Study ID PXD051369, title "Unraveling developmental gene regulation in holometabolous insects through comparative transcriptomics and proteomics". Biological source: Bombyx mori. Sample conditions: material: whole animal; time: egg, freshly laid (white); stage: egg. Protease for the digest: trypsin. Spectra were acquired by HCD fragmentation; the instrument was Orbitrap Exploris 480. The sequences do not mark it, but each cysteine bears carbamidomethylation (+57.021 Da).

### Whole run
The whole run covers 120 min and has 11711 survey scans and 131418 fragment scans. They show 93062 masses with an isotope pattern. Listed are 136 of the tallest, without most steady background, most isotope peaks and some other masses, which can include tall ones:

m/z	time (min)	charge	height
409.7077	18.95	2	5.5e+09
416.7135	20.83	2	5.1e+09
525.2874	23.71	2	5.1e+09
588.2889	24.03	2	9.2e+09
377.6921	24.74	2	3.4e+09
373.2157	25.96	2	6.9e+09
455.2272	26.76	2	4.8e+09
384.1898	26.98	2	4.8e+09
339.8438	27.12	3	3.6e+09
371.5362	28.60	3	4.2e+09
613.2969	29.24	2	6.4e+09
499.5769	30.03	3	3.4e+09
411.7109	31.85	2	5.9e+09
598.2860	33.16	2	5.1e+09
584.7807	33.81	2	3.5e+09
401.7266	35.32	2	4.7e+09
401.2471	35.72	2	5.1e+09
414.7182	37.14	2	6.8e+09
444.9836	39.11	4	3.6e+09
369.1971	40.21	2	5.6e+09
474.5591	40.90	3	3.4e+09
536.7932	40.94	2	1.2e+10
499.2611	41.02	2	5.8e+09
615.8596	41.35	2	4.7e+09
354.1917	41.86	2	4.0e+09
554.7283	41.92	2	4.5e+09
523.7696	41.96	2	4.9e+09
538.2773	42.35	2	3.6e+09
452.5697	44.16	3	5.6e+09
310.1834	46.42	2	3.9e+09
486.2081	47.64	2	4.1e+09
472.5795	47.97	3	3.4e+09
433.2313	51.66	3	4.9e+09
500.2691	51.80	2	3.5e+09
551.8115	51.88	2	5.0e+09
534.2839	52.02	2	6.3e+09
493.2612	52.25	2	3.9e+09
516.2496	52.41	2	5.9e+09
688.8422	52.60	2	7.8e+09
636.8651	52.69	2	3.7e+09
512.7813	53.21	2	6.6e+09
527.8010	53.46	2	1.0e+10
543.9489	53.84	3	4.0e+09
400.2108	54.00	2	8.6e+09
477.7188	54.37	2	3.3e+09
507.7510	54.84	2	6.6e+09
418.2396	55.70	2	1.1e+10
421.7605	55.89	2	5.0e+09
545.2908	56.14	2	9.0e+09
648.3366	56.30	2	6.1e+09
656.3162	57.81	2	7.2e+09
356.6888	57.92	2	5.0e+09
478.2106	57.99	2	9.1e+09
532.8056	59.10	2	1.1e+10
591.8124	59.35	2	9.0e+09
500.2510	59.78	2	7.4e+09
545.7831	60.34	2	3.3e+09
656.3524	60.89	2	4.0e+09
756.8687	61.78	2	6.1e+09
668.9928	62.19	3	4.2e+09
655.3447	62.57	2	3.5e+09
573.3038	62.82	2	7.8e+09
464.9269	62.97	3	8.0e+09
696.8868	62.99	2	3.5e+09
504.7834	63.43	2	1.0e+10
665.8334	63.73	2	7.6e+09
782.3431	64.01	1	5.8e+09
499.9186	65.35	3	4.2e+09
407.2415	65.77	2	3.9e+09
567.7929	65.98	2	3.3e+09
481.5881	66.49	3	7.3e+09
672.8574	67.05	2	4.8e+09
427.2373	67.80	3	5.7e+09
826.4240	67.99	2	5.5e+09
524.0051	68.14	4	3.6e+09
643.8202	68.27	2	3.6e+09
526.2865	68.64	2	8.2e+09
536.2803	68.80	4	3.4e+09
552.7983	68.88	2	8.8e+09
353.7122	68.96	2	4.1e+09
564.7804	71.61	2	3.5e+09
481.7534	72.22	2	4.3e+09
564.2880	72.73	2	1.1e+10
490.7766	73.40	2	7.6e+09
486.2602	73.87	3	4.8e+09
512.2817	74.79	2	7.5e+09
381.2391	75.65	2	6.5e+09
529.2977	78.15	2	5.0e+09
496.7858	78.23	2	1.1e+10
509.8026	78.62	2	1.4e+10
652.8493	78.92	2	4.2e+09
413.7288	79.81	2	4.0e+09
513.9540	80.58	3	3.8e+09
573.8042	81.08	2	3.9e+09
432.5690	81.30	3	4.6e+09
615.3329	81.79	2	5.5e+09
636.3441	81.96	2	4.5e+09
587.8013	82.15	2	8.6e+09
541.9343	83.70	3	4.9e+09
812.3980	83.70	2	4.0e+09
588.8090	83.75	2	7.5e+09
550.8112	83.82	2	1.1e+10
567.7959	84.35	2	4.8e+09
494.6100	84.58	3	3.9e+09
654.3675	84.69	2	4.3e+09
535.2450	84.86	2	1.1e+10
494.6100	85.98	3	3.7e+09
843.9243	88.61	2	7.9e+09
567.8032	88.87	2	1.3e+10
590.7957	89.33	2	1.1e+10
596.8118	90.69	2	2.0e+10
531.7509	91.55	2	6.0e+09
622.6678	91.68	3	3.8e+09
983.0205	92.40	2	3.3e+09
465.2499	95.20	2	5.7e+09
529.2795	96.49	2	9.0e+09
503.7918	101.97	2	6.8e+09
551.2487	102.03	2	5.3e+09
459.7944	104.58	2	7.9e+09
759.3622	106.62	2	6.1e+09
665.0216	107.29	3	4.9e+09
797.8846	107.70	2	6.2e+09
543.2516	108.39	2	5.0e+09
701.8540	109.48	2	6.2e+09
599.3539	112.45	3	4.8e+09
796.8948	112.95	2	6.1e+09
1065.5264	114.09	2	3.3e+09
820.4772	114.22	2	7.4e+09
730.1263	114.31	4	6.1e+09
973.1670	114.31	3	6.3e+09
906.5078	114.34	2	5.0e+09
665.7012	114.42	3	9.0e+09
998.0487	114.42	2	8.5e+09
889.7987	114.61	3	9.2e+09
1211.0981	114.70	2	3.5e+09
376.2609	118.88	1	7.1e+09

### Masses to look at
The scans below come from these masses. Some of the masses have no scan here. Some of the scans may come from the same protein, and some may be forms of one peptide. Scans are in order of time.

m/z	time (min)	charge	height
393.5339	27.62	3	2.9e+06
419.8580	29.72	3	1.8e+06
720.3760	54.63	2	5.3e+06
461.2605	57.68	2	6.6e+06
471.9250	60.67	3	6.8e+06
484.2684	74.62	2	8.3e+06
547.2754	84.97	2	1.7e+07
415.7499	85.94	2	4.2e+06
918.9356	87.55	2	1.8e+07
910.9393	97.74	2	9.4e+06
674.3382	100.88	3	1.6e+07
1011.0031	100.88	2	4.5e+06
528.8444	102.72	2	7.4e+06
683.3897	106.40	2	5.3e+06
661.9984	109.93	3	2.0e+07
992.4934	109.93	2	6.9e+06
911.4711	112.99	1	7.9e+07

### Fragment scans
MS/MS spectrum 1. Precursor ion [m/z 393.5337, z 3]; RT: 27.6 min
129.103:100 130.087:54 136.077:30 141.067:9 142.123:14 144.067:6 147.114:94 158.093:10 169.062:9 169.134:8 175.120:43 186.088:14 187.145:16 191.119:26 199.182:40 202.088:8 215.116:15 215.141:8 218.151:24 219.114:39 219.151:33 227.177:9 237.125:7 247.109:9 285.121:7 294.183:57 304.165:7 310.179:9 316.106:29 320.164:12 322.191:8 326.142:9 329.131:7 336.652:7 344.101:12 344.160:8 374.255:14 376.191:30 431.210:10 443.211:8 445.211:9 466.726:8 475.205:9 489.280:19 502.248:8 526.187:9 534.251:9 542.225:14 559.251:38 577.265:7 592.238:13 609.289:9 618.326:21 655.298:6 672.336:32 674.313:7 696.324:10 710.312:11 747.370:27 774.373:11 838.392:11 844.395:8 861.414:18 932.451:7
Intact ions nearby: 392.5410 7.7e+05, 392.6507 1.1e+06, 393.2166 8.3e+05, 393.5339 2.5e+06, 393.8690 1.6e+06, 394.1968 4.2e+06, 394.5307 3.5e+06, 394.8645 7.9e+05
Marked peaks:
  158.093 y1-NH3
  175.120 y1
  219.151 a2
  374.255 y3
  431.210 y7^2
  466.726 y8^2
  489.280 y4
  618.326 y5
  747.370 y6
  844.395 y7-NH3
  861.414 y7
  932.451 y8
ID: VFANEEDAKR
P(correct): 0.99

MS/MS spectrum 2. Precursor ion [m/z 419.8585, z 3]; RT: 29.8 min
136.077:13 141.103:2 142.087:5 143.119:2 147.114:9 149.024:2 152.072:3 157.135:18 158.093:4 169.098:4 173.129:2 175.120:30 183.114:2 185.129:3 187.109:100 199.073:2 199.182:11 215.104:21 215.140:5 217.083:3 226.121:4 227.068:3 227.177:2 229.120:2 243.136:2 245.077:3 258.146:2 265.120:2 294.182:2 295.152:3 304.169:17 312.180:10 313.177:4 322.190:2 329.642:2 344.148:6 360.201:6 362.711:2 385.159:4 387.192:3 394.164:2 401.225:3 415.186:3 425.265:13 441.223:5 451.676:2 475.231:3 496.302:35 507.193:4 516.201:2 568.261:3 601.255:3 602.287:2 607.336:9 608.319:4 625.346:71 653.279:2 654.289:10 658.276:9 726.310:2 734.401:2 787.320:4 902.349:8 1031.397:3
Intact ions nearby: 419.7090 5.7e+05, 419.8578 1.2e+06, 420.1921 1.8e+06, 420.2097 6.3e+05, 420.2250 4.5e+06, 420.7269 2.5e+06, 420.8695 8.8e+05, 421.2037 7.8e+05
Marked peaks:
  158.093 y1-NH3
  175.120 y1
  199.182 a2
  227.177 b2
  329.642 y5^2
  385.159 y6-H2O^2
  394.164 y6^2
  441.223 y3
  451.676 y7^2
  507.193 y8-H2O^2
  516.201 y8^2
  601.255 y4
  658.276 y5
  787.320 y6
  902.349 y7
  1031.397 y8
ID: LLEDEGCHER
P(correct): 0.98

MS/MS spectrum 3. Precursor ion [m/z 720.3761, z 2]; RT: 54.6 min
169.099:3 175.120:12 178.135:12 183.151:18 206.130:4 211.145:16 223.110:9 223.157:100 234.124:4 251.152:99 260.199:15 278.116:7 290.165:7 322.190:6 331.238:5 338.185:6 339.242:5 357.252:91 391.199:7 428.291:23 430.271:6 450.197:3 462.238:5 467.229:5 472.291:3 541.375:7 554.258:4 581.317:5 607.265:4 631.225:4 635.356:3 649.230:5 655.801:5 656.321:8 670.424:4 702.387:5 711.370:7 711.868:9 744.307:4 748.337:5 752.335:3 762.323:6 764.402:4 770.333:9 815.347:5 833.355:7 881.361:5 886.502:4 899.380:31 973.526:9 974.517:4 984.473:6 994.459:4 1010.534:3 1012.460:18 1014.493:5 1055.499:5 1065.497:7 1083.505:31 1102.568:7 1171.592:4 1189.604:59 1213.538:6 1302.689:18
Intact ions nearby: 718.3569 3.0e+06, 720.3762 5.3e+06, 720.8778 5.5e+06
Marked peaks:
  169.099 internal-AP
  183.151 internal-PL-CO
  211.145 internal-PL
  223.157 a2
  251.152 b2
  260.199 y2
  338.185 b3
  339.242 y3-H2O
  357.252 y3
  428.291 y4
  450.197 b8^2
  467.229 b4
  541.375 y5
  554.258 b5
  670.424 y6
  711.370 precursor-H2O^2
  711.868 precursor-NH3^2
  770.333 b7
  886.502 y8
  899.380 b8
  973.526 y9
  984.473 a9
  994.459 b9-H2O
  1012.460 b9
  1065.497 b10-H2O
  1083.505 b10
  1102.568 y10
  1171.592 y11-H2O
  1189.604 y11
  1302.689 y12
ID: HLSESSEELAPLK
P(correct): 0.99

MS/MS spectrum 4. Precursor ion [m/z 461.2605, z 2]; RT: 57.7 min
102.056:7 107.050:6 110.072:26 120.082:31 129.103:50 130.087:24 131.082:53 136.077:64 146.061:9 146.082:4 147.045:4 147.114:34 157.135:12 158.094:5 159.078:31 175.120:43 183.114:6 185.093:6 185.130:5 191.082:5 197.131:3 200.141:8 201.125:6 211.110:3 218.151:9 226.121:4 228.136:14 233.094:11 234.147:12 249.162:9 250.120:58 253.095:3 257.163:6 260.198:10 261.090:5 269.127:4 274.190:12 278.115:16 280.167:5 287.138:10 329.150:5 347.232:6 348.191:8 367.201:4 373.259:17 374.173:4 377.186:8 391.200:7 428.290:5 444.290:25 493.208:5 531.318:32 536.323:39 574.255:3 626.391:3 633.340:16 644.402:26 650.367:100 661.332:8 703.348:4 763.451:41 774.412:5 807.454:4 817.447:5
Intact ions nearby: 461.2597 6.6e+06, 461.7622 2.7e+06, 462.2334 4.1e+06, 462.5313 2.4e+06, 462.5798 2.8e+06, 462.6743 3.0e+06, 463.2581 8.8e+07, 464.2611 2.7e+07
Marked peaks:
  131.082 a2
  136.077 immonium Y
  157.135 internal-AI-CO
  158.094 y1-NH3
  159.078 b2
  175.120 y1
  185.130 internal-AI
  200.141 internal-IN-CO
  228.136 internal-IN
  257.163 y2-NH3
  274.190 y2
  373.259 y3
  377.186 internal-NYV
  536.323 y4
  633.340 y5-NH3
  650.367 y5
  763.451 y6
ID: SAINYVVR
P(correct): 0.90
Looks chimeric with: NYLSPSLK (2+), giving y1 147.114, y2 260.198, b2 278.115, y3 347.232, b3 391.200, y5 531.318, y6 644.402

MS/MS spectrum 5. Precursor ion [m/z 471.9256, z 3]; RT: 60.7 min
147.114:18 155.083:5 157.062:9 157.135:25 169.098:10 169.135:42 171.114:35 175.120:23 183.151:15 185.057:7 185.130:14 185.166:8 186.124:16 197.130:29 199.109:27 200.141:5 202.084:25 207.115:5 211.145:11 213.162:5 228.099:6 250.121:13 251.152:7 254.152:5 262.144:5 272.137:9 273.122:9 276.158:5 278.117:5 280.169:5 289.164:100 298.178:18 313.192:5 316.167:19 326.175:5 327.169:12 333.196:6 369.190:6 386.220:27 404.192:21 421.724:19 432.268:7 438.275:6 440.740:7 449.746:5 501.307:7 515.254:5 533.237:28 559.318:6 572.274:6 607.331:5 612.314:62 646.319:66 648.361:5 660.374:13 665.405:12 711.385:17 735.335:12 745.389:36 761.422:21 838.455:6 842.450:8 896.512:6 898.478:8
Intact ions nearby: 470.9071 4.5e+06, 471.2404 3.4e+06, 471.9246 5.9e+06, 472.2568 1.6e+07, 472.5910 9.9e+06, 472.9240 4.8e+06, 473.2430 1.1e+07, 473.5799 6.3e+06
Marked peaks:
  157.135 a2
  175.120 y1
  185.130 b2
  280.169 y5^2
  440.740 y8-H2O^2
  449.746 y8^2
  515.254 y9^2
  559.318 y5
  660.374 y6
  761.422 y7
  898.478 y8
ID: LALSMHTTSPTVR
P(correct): 0.90

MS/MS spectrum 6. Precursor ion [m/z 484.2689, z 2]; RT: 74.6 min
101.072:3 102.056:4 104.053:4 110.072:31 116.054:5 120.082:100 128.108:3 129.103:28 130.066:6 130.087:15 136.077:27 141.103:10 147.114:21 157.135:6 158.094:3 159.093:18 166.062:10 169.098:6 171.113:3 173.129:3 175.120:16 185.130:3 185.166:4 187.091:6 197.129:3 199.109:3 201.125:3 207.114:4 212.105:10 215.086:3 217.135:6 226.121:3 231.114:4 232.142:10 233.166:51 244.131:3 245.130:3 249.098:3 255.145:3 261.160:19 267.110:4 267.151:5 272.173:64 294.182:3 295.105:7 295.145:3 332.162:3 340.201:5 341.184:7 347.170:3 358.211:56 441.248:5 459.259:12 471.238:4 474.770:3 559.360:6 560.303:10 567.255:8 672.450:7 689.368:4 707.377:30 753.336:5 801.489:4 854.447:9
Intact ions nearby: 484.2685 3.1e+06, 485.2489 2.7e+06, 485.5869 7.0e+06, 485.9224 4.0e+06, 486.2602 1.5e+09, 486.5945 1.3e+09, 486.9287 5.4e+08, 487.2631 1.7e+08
Marked peaks:
  120.082 immonium F
  129.103 y1-H2O
  130.087 y1-NH3
  147.114 y1
  171.113 internal-TP-CO
  199.109 internal-TP
  212.105 internal-PN
  233.166 a2
  244.131 y2-NH3
  261.160 b2
  267.151 internal-FF-CO
  295.145 internal-FF
  340.201 y3-H2O
  341.184 y3-NH3
  358.211 y3
  441.248 y4-H2O
  459.259 y4
  560.303 y5
  689.368 b6-H2O
  707.377 b6
  854.447 y7
ID: LFFTTPNK
P(correct): 0.99

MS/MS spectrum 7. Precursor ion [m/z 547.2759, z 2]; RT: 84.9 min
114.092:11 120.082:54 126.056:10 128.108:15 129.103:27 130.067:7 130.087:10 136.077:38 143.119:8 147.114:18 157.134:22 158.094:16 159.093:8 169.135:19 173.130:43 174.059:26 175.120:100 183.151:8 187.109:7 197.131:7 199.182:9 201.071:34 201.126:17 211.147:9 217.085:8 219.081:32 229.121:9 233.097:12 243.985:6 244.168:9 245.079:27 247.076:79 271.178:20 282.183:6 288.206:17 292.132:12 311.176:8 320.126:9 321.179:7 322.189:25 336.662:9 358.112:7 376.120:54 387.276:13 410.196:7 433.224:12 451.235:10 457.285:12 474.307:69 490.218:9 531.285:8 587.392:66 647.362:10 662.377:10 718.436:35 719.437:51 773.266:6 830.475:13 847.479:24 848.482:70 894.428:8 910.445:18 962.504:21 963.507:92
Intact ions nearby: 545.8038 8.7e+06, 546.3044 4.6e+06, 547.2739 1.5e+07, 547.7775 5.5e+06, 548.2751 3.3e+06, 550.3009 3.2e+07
Marked peaks:
  158.094 y1-NH3
  175.120 y1
  219.081 a2
  247.076 b2
  271.178 y2-NH3
  288.206 y2
  358.112 b3-H2O
  376.120 b3
  387.276 y3
  457.285 y4-NH3
  474.307 y4
  587.392 y5
  718.436 y6
  847.479 y7
  962.504 y8
ID: MDEMLSVIR
P(correct): 0.99

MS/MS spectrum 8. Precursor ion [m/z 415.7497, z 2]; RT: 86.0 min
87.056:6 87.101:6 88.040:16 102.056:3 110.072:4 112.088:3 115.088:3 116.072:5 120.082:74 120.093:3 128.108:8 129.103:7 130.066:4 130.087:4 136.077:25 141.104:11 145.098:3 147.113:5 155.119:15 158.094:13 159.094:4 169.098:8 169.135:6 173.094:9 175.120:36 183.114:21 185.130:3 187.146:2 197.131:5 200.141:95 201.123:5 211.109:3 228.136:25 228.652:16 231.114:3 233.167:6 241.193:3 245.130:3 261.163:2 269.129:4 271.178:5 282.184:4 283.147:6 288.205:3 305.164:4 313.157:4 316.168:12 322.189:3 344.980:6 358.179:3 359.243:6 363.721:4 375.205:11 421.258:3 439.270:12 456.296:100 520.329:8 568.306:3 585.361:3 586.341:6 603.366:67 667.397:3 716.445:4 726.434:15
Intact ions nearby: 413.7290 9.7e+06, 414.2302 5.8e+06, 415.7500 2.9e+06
Marked peaks:
  87.056 a1
  112.088 immonium R-NH3
  120.082 immonium F
  141.104 internal-PA-CO
  158.094 y1-NH3
  169.098 internal-PA
  175.120 y1
  185.130 internal-AL
  200.141 a2
  211.109 b2-NH3
  228.136 b2
  228.652 y4^2
  233.167 internal-LF-CO
  245.130 internal-FP
  261.163 internal-LF
  271.178 y2-NH3
  282.184 internal-PAL
  288.205 y2
  316.168 internal-FPA
  358.179 b3-NH3
  359.243 y3
  375.205 b3
  439.270 y4-NH3
  456.296 y4
  586.341 y5-NH3
  603.366 y5
  716.445 y6
ID: NLFPALR
P(correct): 0.99

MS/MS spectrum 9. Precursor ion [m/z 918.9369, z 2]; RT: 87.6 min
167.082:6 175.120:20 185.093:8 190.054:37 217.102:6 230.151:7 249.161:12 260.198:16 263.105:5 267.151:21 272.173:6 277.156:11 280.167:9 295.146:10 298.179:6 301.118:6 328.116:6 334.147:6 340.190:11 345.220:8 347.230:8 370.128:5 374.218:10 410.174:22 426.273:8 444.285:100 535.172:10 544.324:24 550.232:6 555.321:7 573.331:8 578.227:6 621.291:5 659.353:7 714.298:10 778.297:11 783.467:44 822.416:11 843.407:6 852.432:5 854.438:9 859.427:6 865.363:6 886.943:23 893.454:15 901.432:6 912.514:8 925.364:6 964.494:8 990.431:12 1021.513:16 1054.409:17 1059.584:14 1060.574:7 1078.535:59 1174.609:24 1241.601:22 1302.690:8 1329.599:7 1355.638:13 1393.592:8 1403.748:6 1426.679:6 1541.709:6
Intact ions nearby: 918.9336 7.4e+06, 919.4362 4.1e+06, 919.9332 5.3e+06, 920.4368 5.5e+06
Marked peaks:
  167.082 internal-PS-H2O
  185.093 internal-PS
  190.054 b1
  230.151 internal-TK
  260.198 y2
  263.105 internal-DF
  280.167 internal-PSL-H2O
  298.179 internal-PSL
  340.190 internal-EPL
  347.230 y3
  370.128 b3-CH4SO
  426.273 y4-H2O
  444.285 y4
  535.172 b4
  555.321 y5-H2O
  573.331 y5
  714.298 b6-CH4SO
  778.297 b6
  783.467 y7
  886.943 precursor-CH4SO^2
  912.514 y8
  925.364 b7
  1054.409 b8
  1059.584 y9
  1174.609 y10
  1302.690 y11
  1329.599 b11-CH4SO
  1393.592 b11
  1403.748 y12
ID: [Acetyl]-M[Oxidation]EDTKDFEPLEPSLK
P(correct): 0.99
Looks chimeric with: FFDANYGGAAYDAVAQR (2+), giving y1 175.120, b2 295.146, y3 374.218, b3 410.174, y5 544.324, y6 659.353, y7 822.416, y8 893.454, y9 964.494, y10 1021.513, y11 1078.535, y12 1241.601, y13 1355.638, y14 1426.679, y15 1541.709

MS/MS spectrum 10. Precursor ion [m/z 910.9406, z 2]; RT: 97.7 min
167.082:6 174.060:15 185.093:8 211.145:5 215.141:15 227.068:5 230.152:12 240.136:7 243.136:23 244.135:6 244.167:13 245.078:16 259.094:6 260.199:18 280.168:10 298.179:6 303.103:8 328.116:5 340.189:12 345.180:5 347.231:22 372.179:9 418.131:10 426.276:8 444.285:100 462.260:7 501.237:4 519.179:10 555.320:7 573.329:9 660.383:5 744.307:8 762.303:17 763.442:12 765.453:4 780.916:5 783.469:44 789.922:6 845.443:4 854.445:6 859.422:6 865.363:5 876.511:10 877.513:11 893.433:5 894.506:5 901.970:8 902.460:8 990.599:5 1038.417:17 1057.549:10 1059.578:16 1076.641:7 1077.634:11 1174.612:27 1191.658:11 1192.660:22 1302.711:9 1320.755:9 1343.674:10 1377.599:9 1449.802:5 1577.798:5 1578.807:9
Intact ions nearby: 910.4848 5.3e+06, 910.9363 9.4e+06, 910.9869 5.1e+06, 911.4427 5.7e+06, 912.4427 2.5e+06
Relative to scan 9, the neutral mass is about 15.99 Da lighter. Shared peaks include scan 9's y2, y3, y4, y5, y7, y9, y10 and y11. Shifted by that mass: that scan's b1 to 174.060, b4 to 519.179, b6 to 762.303, b8 to 1038.417, b11 to 1377.599.
Marked peaks:
  167.082 internal-PS-H2O
  174.060 b1
  185.093 internal-PS
  211.145 internal-PL
  227.068 internal-ED-H2O
  230.152 internal-TK
  245.078 internal-ED
  260.199 y2
  280.168 internal-PSL-H2O
  298.179 internal-PSL
  303.103 b2
  340.189 internal-EPL
  345.180 internal-DTK
  347.231 y3
  418.131 b3
  426.276 y4-H2O
  444.285 y4
  519.179 b4
  555.320 y5-H2O
  573.329 y5
  762.303 b6
  765.453 y7-H2O
  783.469 y7
  894.506 y8-H2O
  1038.417 b8
  1059.578 y9
  1174.612 y10
  1302.711 y11
  1377.599 b11
ID: [Acetyl]-MEDTKDFEPLEPSLK
P(correct): 0.99
Looks chimeric with: IEEEKDSLLSTLDSIK (2+), giving b2 243.136, b3 372.179, y4 462.260, y8 876.511, b9 1057.549, y11 1191.658

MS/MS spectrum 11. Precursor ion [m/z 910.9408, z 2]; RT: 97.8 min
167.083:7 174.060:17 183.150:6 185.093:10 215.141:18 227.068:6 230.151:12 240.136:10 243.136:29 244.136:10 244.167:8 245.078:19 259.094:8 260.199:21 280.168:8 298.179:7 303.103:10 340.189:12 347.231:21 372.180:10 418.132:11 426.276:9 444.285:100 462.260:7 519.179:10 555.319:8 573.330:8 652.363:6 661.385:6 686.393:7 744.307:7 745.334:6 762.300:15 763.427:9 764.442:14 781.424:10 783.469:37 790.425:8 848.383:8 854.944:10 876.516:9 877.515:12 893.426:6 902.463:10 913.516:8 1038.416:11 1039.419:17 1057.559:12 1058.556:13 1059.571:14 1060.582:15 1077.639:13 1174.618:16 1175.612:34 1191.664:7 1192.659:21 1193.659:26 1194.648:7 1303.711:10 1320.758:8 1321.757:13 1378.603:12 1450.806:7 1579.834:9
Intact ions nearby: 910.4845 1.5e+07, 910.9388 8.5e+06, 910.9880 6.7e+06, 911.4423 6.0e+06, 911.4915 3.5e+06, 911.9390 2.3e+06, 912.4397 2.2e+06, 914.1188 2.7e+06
The same precursor as scan 10 and at about the same time. The peaks in common include scan 10's b8, y2, y3, y4, y5, y7, y9 and y10.
Marked peaks:
  174.060 b1
  260.199 y2
  280.168 internal-PSL-H2O
  298.179 internal-PSL
  303.103 b2
  340.189 internal-EPL
  347.231 y3
  418.132 b3
  426.276 y4-H2O
  444.285 y4
  519.179 b4
  555.319 y5-H2O
  573.330 y5
  762.300 b6
  783.469 y7
  1038.416 b8
  1059.571 y9
  1060.582 y9 13C
  1174.618 y10
ID: [Acetyl]-MEDTKDFEPLEPSLK
P(correct): 0.99

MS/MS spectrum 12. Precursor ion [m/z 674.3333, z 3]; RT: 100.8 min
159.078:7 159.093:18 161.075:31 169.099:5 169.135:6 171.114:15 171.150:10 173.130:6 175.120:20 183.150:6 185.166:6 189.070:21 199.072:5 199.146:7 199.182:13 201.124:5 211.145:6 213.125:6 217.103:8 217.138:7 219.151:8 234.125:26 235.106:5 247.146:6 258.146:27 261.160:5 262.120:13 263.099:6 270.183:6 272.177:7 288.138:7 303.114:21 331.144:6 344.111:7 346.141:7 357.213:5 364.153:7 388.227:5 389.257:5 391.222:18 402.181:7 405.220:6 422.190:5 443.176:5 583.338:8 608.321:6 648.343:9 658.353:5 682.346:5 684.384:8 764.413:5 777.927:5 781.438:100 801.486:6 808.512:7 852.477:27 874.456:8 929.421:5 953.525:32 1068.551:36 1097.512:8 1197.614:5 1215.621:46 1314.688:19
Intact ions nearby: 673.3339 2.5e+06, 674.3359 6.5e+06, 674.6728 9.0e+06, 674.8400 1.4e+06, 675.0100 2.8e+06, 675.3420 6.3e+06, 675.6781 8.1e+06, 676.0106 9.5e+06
Marked peaks:
  159.078 internal-SA
  161.075 a2
  169.099 internal-AP
  171.114 internal-AV
  171.150 internal-VV-CO
  175.120 y1
  189.070 b2
  199.146 internal-VV
  219.151 internal-VF-CO
  234.125 internal-NF-CO
  247.146 internal-VF
  258.146 internal-SAV
  262.120 internal-NF
  270.183 internal-AVV
  303.114 b3
  346.141 internal-FDT-H2O
  364.153 internal-FDT
  389.257 y3
  391.222 y7^2
  405.220 internal-FSAV
  583.338 y5
  684.384 y6
  764.413 y7-NH3
  781.438 y7
  852.477 y8
  953.525 y9
  1068.551 y10
  1197.614 y11-H2O
  1215.621 y11
  1314.688 y12
ID: GMNFSAVVFDTAPTGHTLR
P(correct): 0.90

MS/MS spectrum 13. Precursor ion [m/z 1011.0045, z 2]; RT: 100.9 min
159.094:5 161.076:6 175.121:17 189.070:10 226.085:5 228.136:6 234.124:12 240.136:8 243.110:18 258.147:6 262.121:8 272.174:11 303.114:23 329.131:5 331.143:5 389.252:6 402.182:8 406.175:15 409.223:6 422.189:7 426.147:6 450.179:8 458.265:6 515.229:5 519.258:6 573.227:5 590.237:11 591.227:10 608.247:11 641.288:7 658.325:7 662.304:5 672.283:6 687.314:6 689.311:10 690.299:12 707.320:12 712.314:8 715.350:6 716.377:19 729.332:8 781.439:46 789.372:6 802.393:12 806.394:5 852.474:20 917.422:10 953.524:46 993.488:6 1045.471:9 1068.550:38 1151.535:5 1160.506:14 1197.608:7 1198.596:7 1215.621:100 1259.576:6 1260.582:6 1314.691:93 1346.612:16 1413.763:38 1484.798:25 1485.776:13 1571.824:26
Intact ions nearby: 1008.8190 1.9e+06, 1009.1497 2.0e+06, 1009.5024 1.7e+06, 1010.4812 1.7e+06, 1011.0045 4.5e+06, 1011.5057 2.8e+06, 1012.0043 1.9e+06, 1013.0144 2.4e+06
Same neutral mass as scan 12, at another charge and at about the same time. The peaks in common include scan 12's y1, y3, y7, y8, y9, y10, y11 and y12.
Marked peaks:
  161.076 a2
  175.121 y1
  189.070 b2
  234.124 internal-NF-CO
  240.136 internal-SAV-H2O
  258.147 internal-SAV
  262.121 internal-NF
  303.114 b3
  389.252 y3
  409.223 internal-GHTL
  422.189 a4
  450.179 b4
  590.237 b6-H2O
  591.227 b6-NH3
  608.247 b6
  689.311 b7-H2O
  690.299 b7-NH3
  707.320 b7
  781.439 y7
  789.372 b8-NH3
  806.394 b8
  852.474 y8
  953.524 y9
  1068.550 y10
  1151.535 b11-H2O
  1197.608 y11-H2O
  1198.596 y11-NH3
  1215.621 y11
  1314.691 y12
  1413.763 y13
  1484.798 y14
  1571.824 y15
ID: GMNFSAVVFDTAPTGHTLR
P(correct): 0.99

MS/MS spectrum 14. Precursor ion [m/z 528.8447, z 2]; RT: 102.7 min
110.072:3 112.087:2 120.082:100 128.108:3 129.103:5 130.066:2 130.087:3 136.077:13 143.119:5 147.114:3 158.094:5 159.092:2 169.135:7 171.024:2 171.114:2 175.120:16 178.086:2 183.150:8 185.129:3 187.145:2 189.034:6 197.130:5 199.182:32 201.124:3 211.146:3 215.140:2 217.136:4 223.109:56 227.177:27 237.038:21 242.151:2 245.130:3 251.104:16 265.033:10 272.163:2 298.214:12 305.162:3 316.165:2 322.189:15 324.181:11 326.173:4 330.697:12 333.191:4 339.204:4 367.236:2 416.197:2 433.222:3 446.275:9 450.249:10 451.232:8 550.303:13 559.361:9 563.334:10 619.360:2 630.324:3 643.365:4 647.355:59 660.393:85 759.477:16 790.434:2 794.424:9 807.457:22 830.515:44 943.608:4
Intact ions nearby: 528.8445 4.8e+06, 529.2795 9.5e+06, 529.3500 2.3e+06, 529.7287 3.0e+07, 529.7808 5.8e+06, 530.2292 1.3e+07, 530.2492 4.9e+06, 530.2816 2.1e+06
Marked peaks:
  112.087 immonium R-NH3
  158.094 y1-NH3
  175.120 y1
  199.182 a2
  227.177 b2
  272.163 internal-AVT
  298.214 b3
  316.165 y3-NH3
  333.191 y3
  446.275 y4
  559.361 y5
  759.477 y7
  830.515 y8
  943.608 y9
ID: LLAVTILTGR
P(correct): 0.99

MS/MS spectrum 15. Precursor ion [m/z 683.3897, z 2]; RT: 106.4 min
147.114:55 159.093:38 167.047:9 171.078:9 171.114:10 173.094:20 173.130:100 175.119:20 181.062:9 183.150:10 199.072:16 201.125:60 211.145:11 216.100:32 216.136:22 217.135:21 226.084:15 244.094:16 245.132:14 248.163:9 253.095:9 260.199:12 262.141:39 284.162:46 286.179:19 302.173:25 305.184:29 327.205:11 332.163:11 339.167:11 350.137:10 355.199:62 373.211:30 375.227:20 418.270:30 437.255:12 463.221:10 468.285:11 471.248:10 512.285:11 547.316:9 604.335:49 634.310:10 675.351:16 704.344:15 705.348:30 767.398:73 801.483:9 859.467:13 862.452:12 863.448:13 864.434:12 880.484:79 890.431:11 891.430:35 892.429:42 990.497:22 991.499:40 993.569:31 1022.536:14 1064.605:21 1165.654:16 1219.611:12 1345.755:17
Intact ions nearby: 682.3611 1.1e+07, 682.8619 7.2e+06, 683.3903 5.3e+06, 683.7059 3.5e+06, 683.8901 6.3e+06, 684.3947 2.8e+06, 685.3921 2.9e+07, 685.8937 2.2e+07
Marked peaks:
  147.114 y1
  171.114 internal-LG
  173.094 internal-TA
  173.130 a2
  201.125 b2
  248.163 y2
  284.162 b3-H2O
  286.179 internal-ITA
  302.173 b3
  305.184 y3
  350.137 internal-YGE
  355.199 b4-H2O
  373.211 b4
  418.270 y4
  463.221 internal-LYGE
  468.285 b5-H2O
  547.316 y5
  604.335 y6
  767.398 y7
  880.484 y8
  993.569 y9
  1064.605 y10
  1165.654 y11
ID: SITAILYGELGTK
P(correct): 0.99

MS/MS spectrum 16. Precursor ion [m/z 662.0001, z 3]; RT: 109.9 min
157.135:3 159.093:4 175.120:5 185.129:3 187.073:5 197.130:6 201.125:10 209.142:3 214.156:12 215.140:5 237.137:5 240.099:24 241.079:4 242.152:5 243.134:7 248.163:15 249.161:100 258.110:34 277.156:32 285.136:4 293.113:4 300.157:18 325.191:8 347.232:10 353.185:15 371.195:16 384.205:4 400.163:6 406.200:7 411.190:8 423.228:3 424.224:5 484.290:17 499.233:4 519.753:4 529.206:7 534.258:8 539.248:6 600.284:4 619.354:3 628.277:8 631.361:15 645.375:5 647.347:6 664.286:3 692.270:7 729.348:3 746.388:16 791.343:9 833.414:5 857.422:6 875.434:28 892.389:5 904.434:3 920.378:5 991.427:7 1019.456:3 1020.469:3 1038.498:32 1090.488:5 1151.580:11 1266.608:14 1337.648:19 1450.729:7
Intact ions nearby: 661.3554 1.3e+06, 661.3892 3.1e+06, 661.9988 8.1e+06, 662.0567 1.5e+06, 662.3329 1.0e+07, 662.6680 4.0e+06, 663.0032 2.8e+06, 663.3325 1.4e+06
Marked peaks:
  157.135 internal-IA-CO
  185.129 internal-IA
  187.073 internal-AD
  201.125 internal-VT
  209.142 internal-HV-CO
  214.156 internal-QI-CO
  215.140 internal-LE-CO
  237.137 internal-HV
  240.099 internal-EQ-H2O
  242.152 internal-QI
  243.134 internal-LE
  248.163 y2
  249.161 a2
  258.110 internal-EQ
  277.156 b2
  285.136 internal-FH
  293.113 internal-YE
  300.157 internal-IAD
  347.232 y3
  353.185 internal-LEQ-H2O
  371.195 internal-LEQ
  384.205 internal-FHV
  400.163 internal-DFH
  406.200 b3
  484.290 y4
  499.233 internal-DFHV
  519.753 y8^2
  529.206 internal-EDFH
  534.258 b4
  619.354 a5
  631.361 y5
  647.347 b5
  746.388 y6
  833.414 b7
  857.422 y7-H2O
  875.434 y7
  1038.498 y8
  1151.580 y9
  1266.608 y10
  1337.648 y11
  1450.729 y12
ID: YLEQIADLYEDFHVTK
P(correct): 0.99

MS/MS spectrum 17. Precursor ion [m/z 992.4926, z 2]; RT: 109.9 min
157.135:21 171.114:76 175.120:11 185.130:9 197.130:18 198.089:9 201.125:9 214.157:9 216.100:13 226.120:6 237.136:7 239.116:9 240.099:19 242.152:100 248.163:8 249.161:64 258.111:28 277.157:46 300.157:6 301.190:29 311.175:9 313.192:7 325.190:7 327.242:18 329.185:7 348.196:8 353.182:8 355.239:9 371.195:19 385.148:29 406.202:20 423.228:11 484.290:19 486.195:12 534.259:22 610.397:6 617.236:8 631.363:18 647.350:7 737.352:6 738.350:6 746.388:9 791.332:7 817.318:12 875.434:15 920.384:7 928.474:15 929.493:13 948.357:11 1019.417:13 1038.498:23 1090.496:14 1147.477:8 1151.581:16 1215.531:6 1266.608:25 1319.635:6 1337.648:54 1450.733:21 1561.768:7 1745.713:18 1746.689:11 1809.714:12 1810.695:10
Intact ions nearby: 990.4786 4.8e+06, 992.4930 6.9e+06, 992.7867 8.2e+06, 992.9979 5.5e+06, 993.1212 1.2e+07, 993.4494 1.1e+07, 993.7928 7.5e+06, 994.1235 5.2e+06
Same neutral mass as scan 16, at another charge and at about the same time. The peaks in common include scan 16's y5, y6, y7, y8, y9, y10, y11 and y12.
Marked peaks:
  248.163 y2
  249.161 a2
  277.157 b2
  300.157 internal-IAD
  313.192 internal-QIA
  353.182 internal-LEQ-H2O
  371.195 internal-LEQ
  406.202 b3
  484.290 y4
  534.259 b4
  631.363 y5
  647.350 b5
  746.388 y6
  875.434 y7
  1038.498 y8
  1151.581 y9
  1266.608 y10
  1319.635 y11-H2O
  1337.648 y11
  1450.733 y12
  1561.768 y13-NH3
ID: YLEQIADLYEDFHVTK
P(correct): 0.99

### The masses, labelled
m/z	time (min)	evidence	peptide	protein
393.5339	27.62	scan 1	VFANEEDAKR	Microsomal glutathione S-transferase 1 (A0A8R2QXR5)
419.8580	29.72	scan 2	LLEDEGCHER	UDP-glucose:glycoprotein glucosyltransferase (A0A8R2R505)
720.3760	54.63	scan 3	HLSESSEELAPLK	UDP-glucose:glycoprotein glucosyltransferase (A0A8R2R505)
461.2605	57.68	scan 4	SAINYVVR	UDP-glucose:glycoprotein glucosyltransferase (A0A8R2R505)
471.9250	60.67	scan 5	LALSMHTTSPTVR	UDP-glucose:glycoprotein glucosyltransferase (A0A8R2R505)
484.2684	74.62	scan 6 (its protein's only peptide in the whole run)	LFFTTPNK	coq3 (rests on one peptide)
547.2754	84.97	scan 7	MDEMLSVIR	ATPase ASNA1 homolog (A0A8R2AV96)
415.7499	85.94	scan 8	NLFPALR	UDP-glucose:glycoprotein glucosyltransferase (A0A8R2R505)
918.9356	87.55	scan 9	[Acetyl]-M[Oxidation]EDTKDFEPLEPSLK	ATPase ASNA1 homolog (A0A8R2AV96)
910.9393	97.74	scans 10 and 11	[Acetyl]-MEDTKDFEPLEPSLK	ATPase ASNA1 homolog (A0A8R2AV96)
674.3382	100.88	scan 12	GMNFSAVVFDTAPTGHTLR	ATPase ASNA1 homolog (A0A8R2AV96)
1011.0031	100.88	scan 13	GMNFSAVVFDTAPTGHTLR	ATPase ASNA1 homolog (A0A8R2AV96)
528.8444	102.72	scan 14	LLAVTILTGR	Microsomal glutathione S-transferase 1 (A0A8R2QXR5)
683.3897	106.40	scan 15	SITAILYGELGTK	UDP-glucose:glycoprotein glucosyltransferase (A0A8R2R505)
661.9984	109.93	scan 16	YLEQIADLYEDFHVTK	ATPase ASNA1 homolog (A0A8R2AV96)
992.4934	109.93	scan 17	YLEQIADLYEDFHVTK	ATPase ASNA1 homolog (A0A8R2AV96)
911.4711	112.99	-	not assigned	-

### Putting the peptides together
- Scans 1 and 14: 2 peptides of Microsomal glutathione S-transferase 1 (A0A8R2QXR5). These scans cover residues 25-34 and 41-50 of its 150 residues.
- Scans 2, 3, 4, 5, 8 and 15: 6 peptides of UDP-glucose:glycoprotein glucosyltransferase (A0A8R2R505). These scans cover residues 112-124, 190-202, 218-225, 294-300, 309-321 and 836-845 of its 1567 residues.
- Scans 7, 9, 10, 11, 12, 13, 16 and 17: 4 peptides of ATPase ASNA1 homolog (101735717, A0A8R2AV96). These scans cover residues 1-15, 144-162, 209-217 and 288-303 of its 335 residues.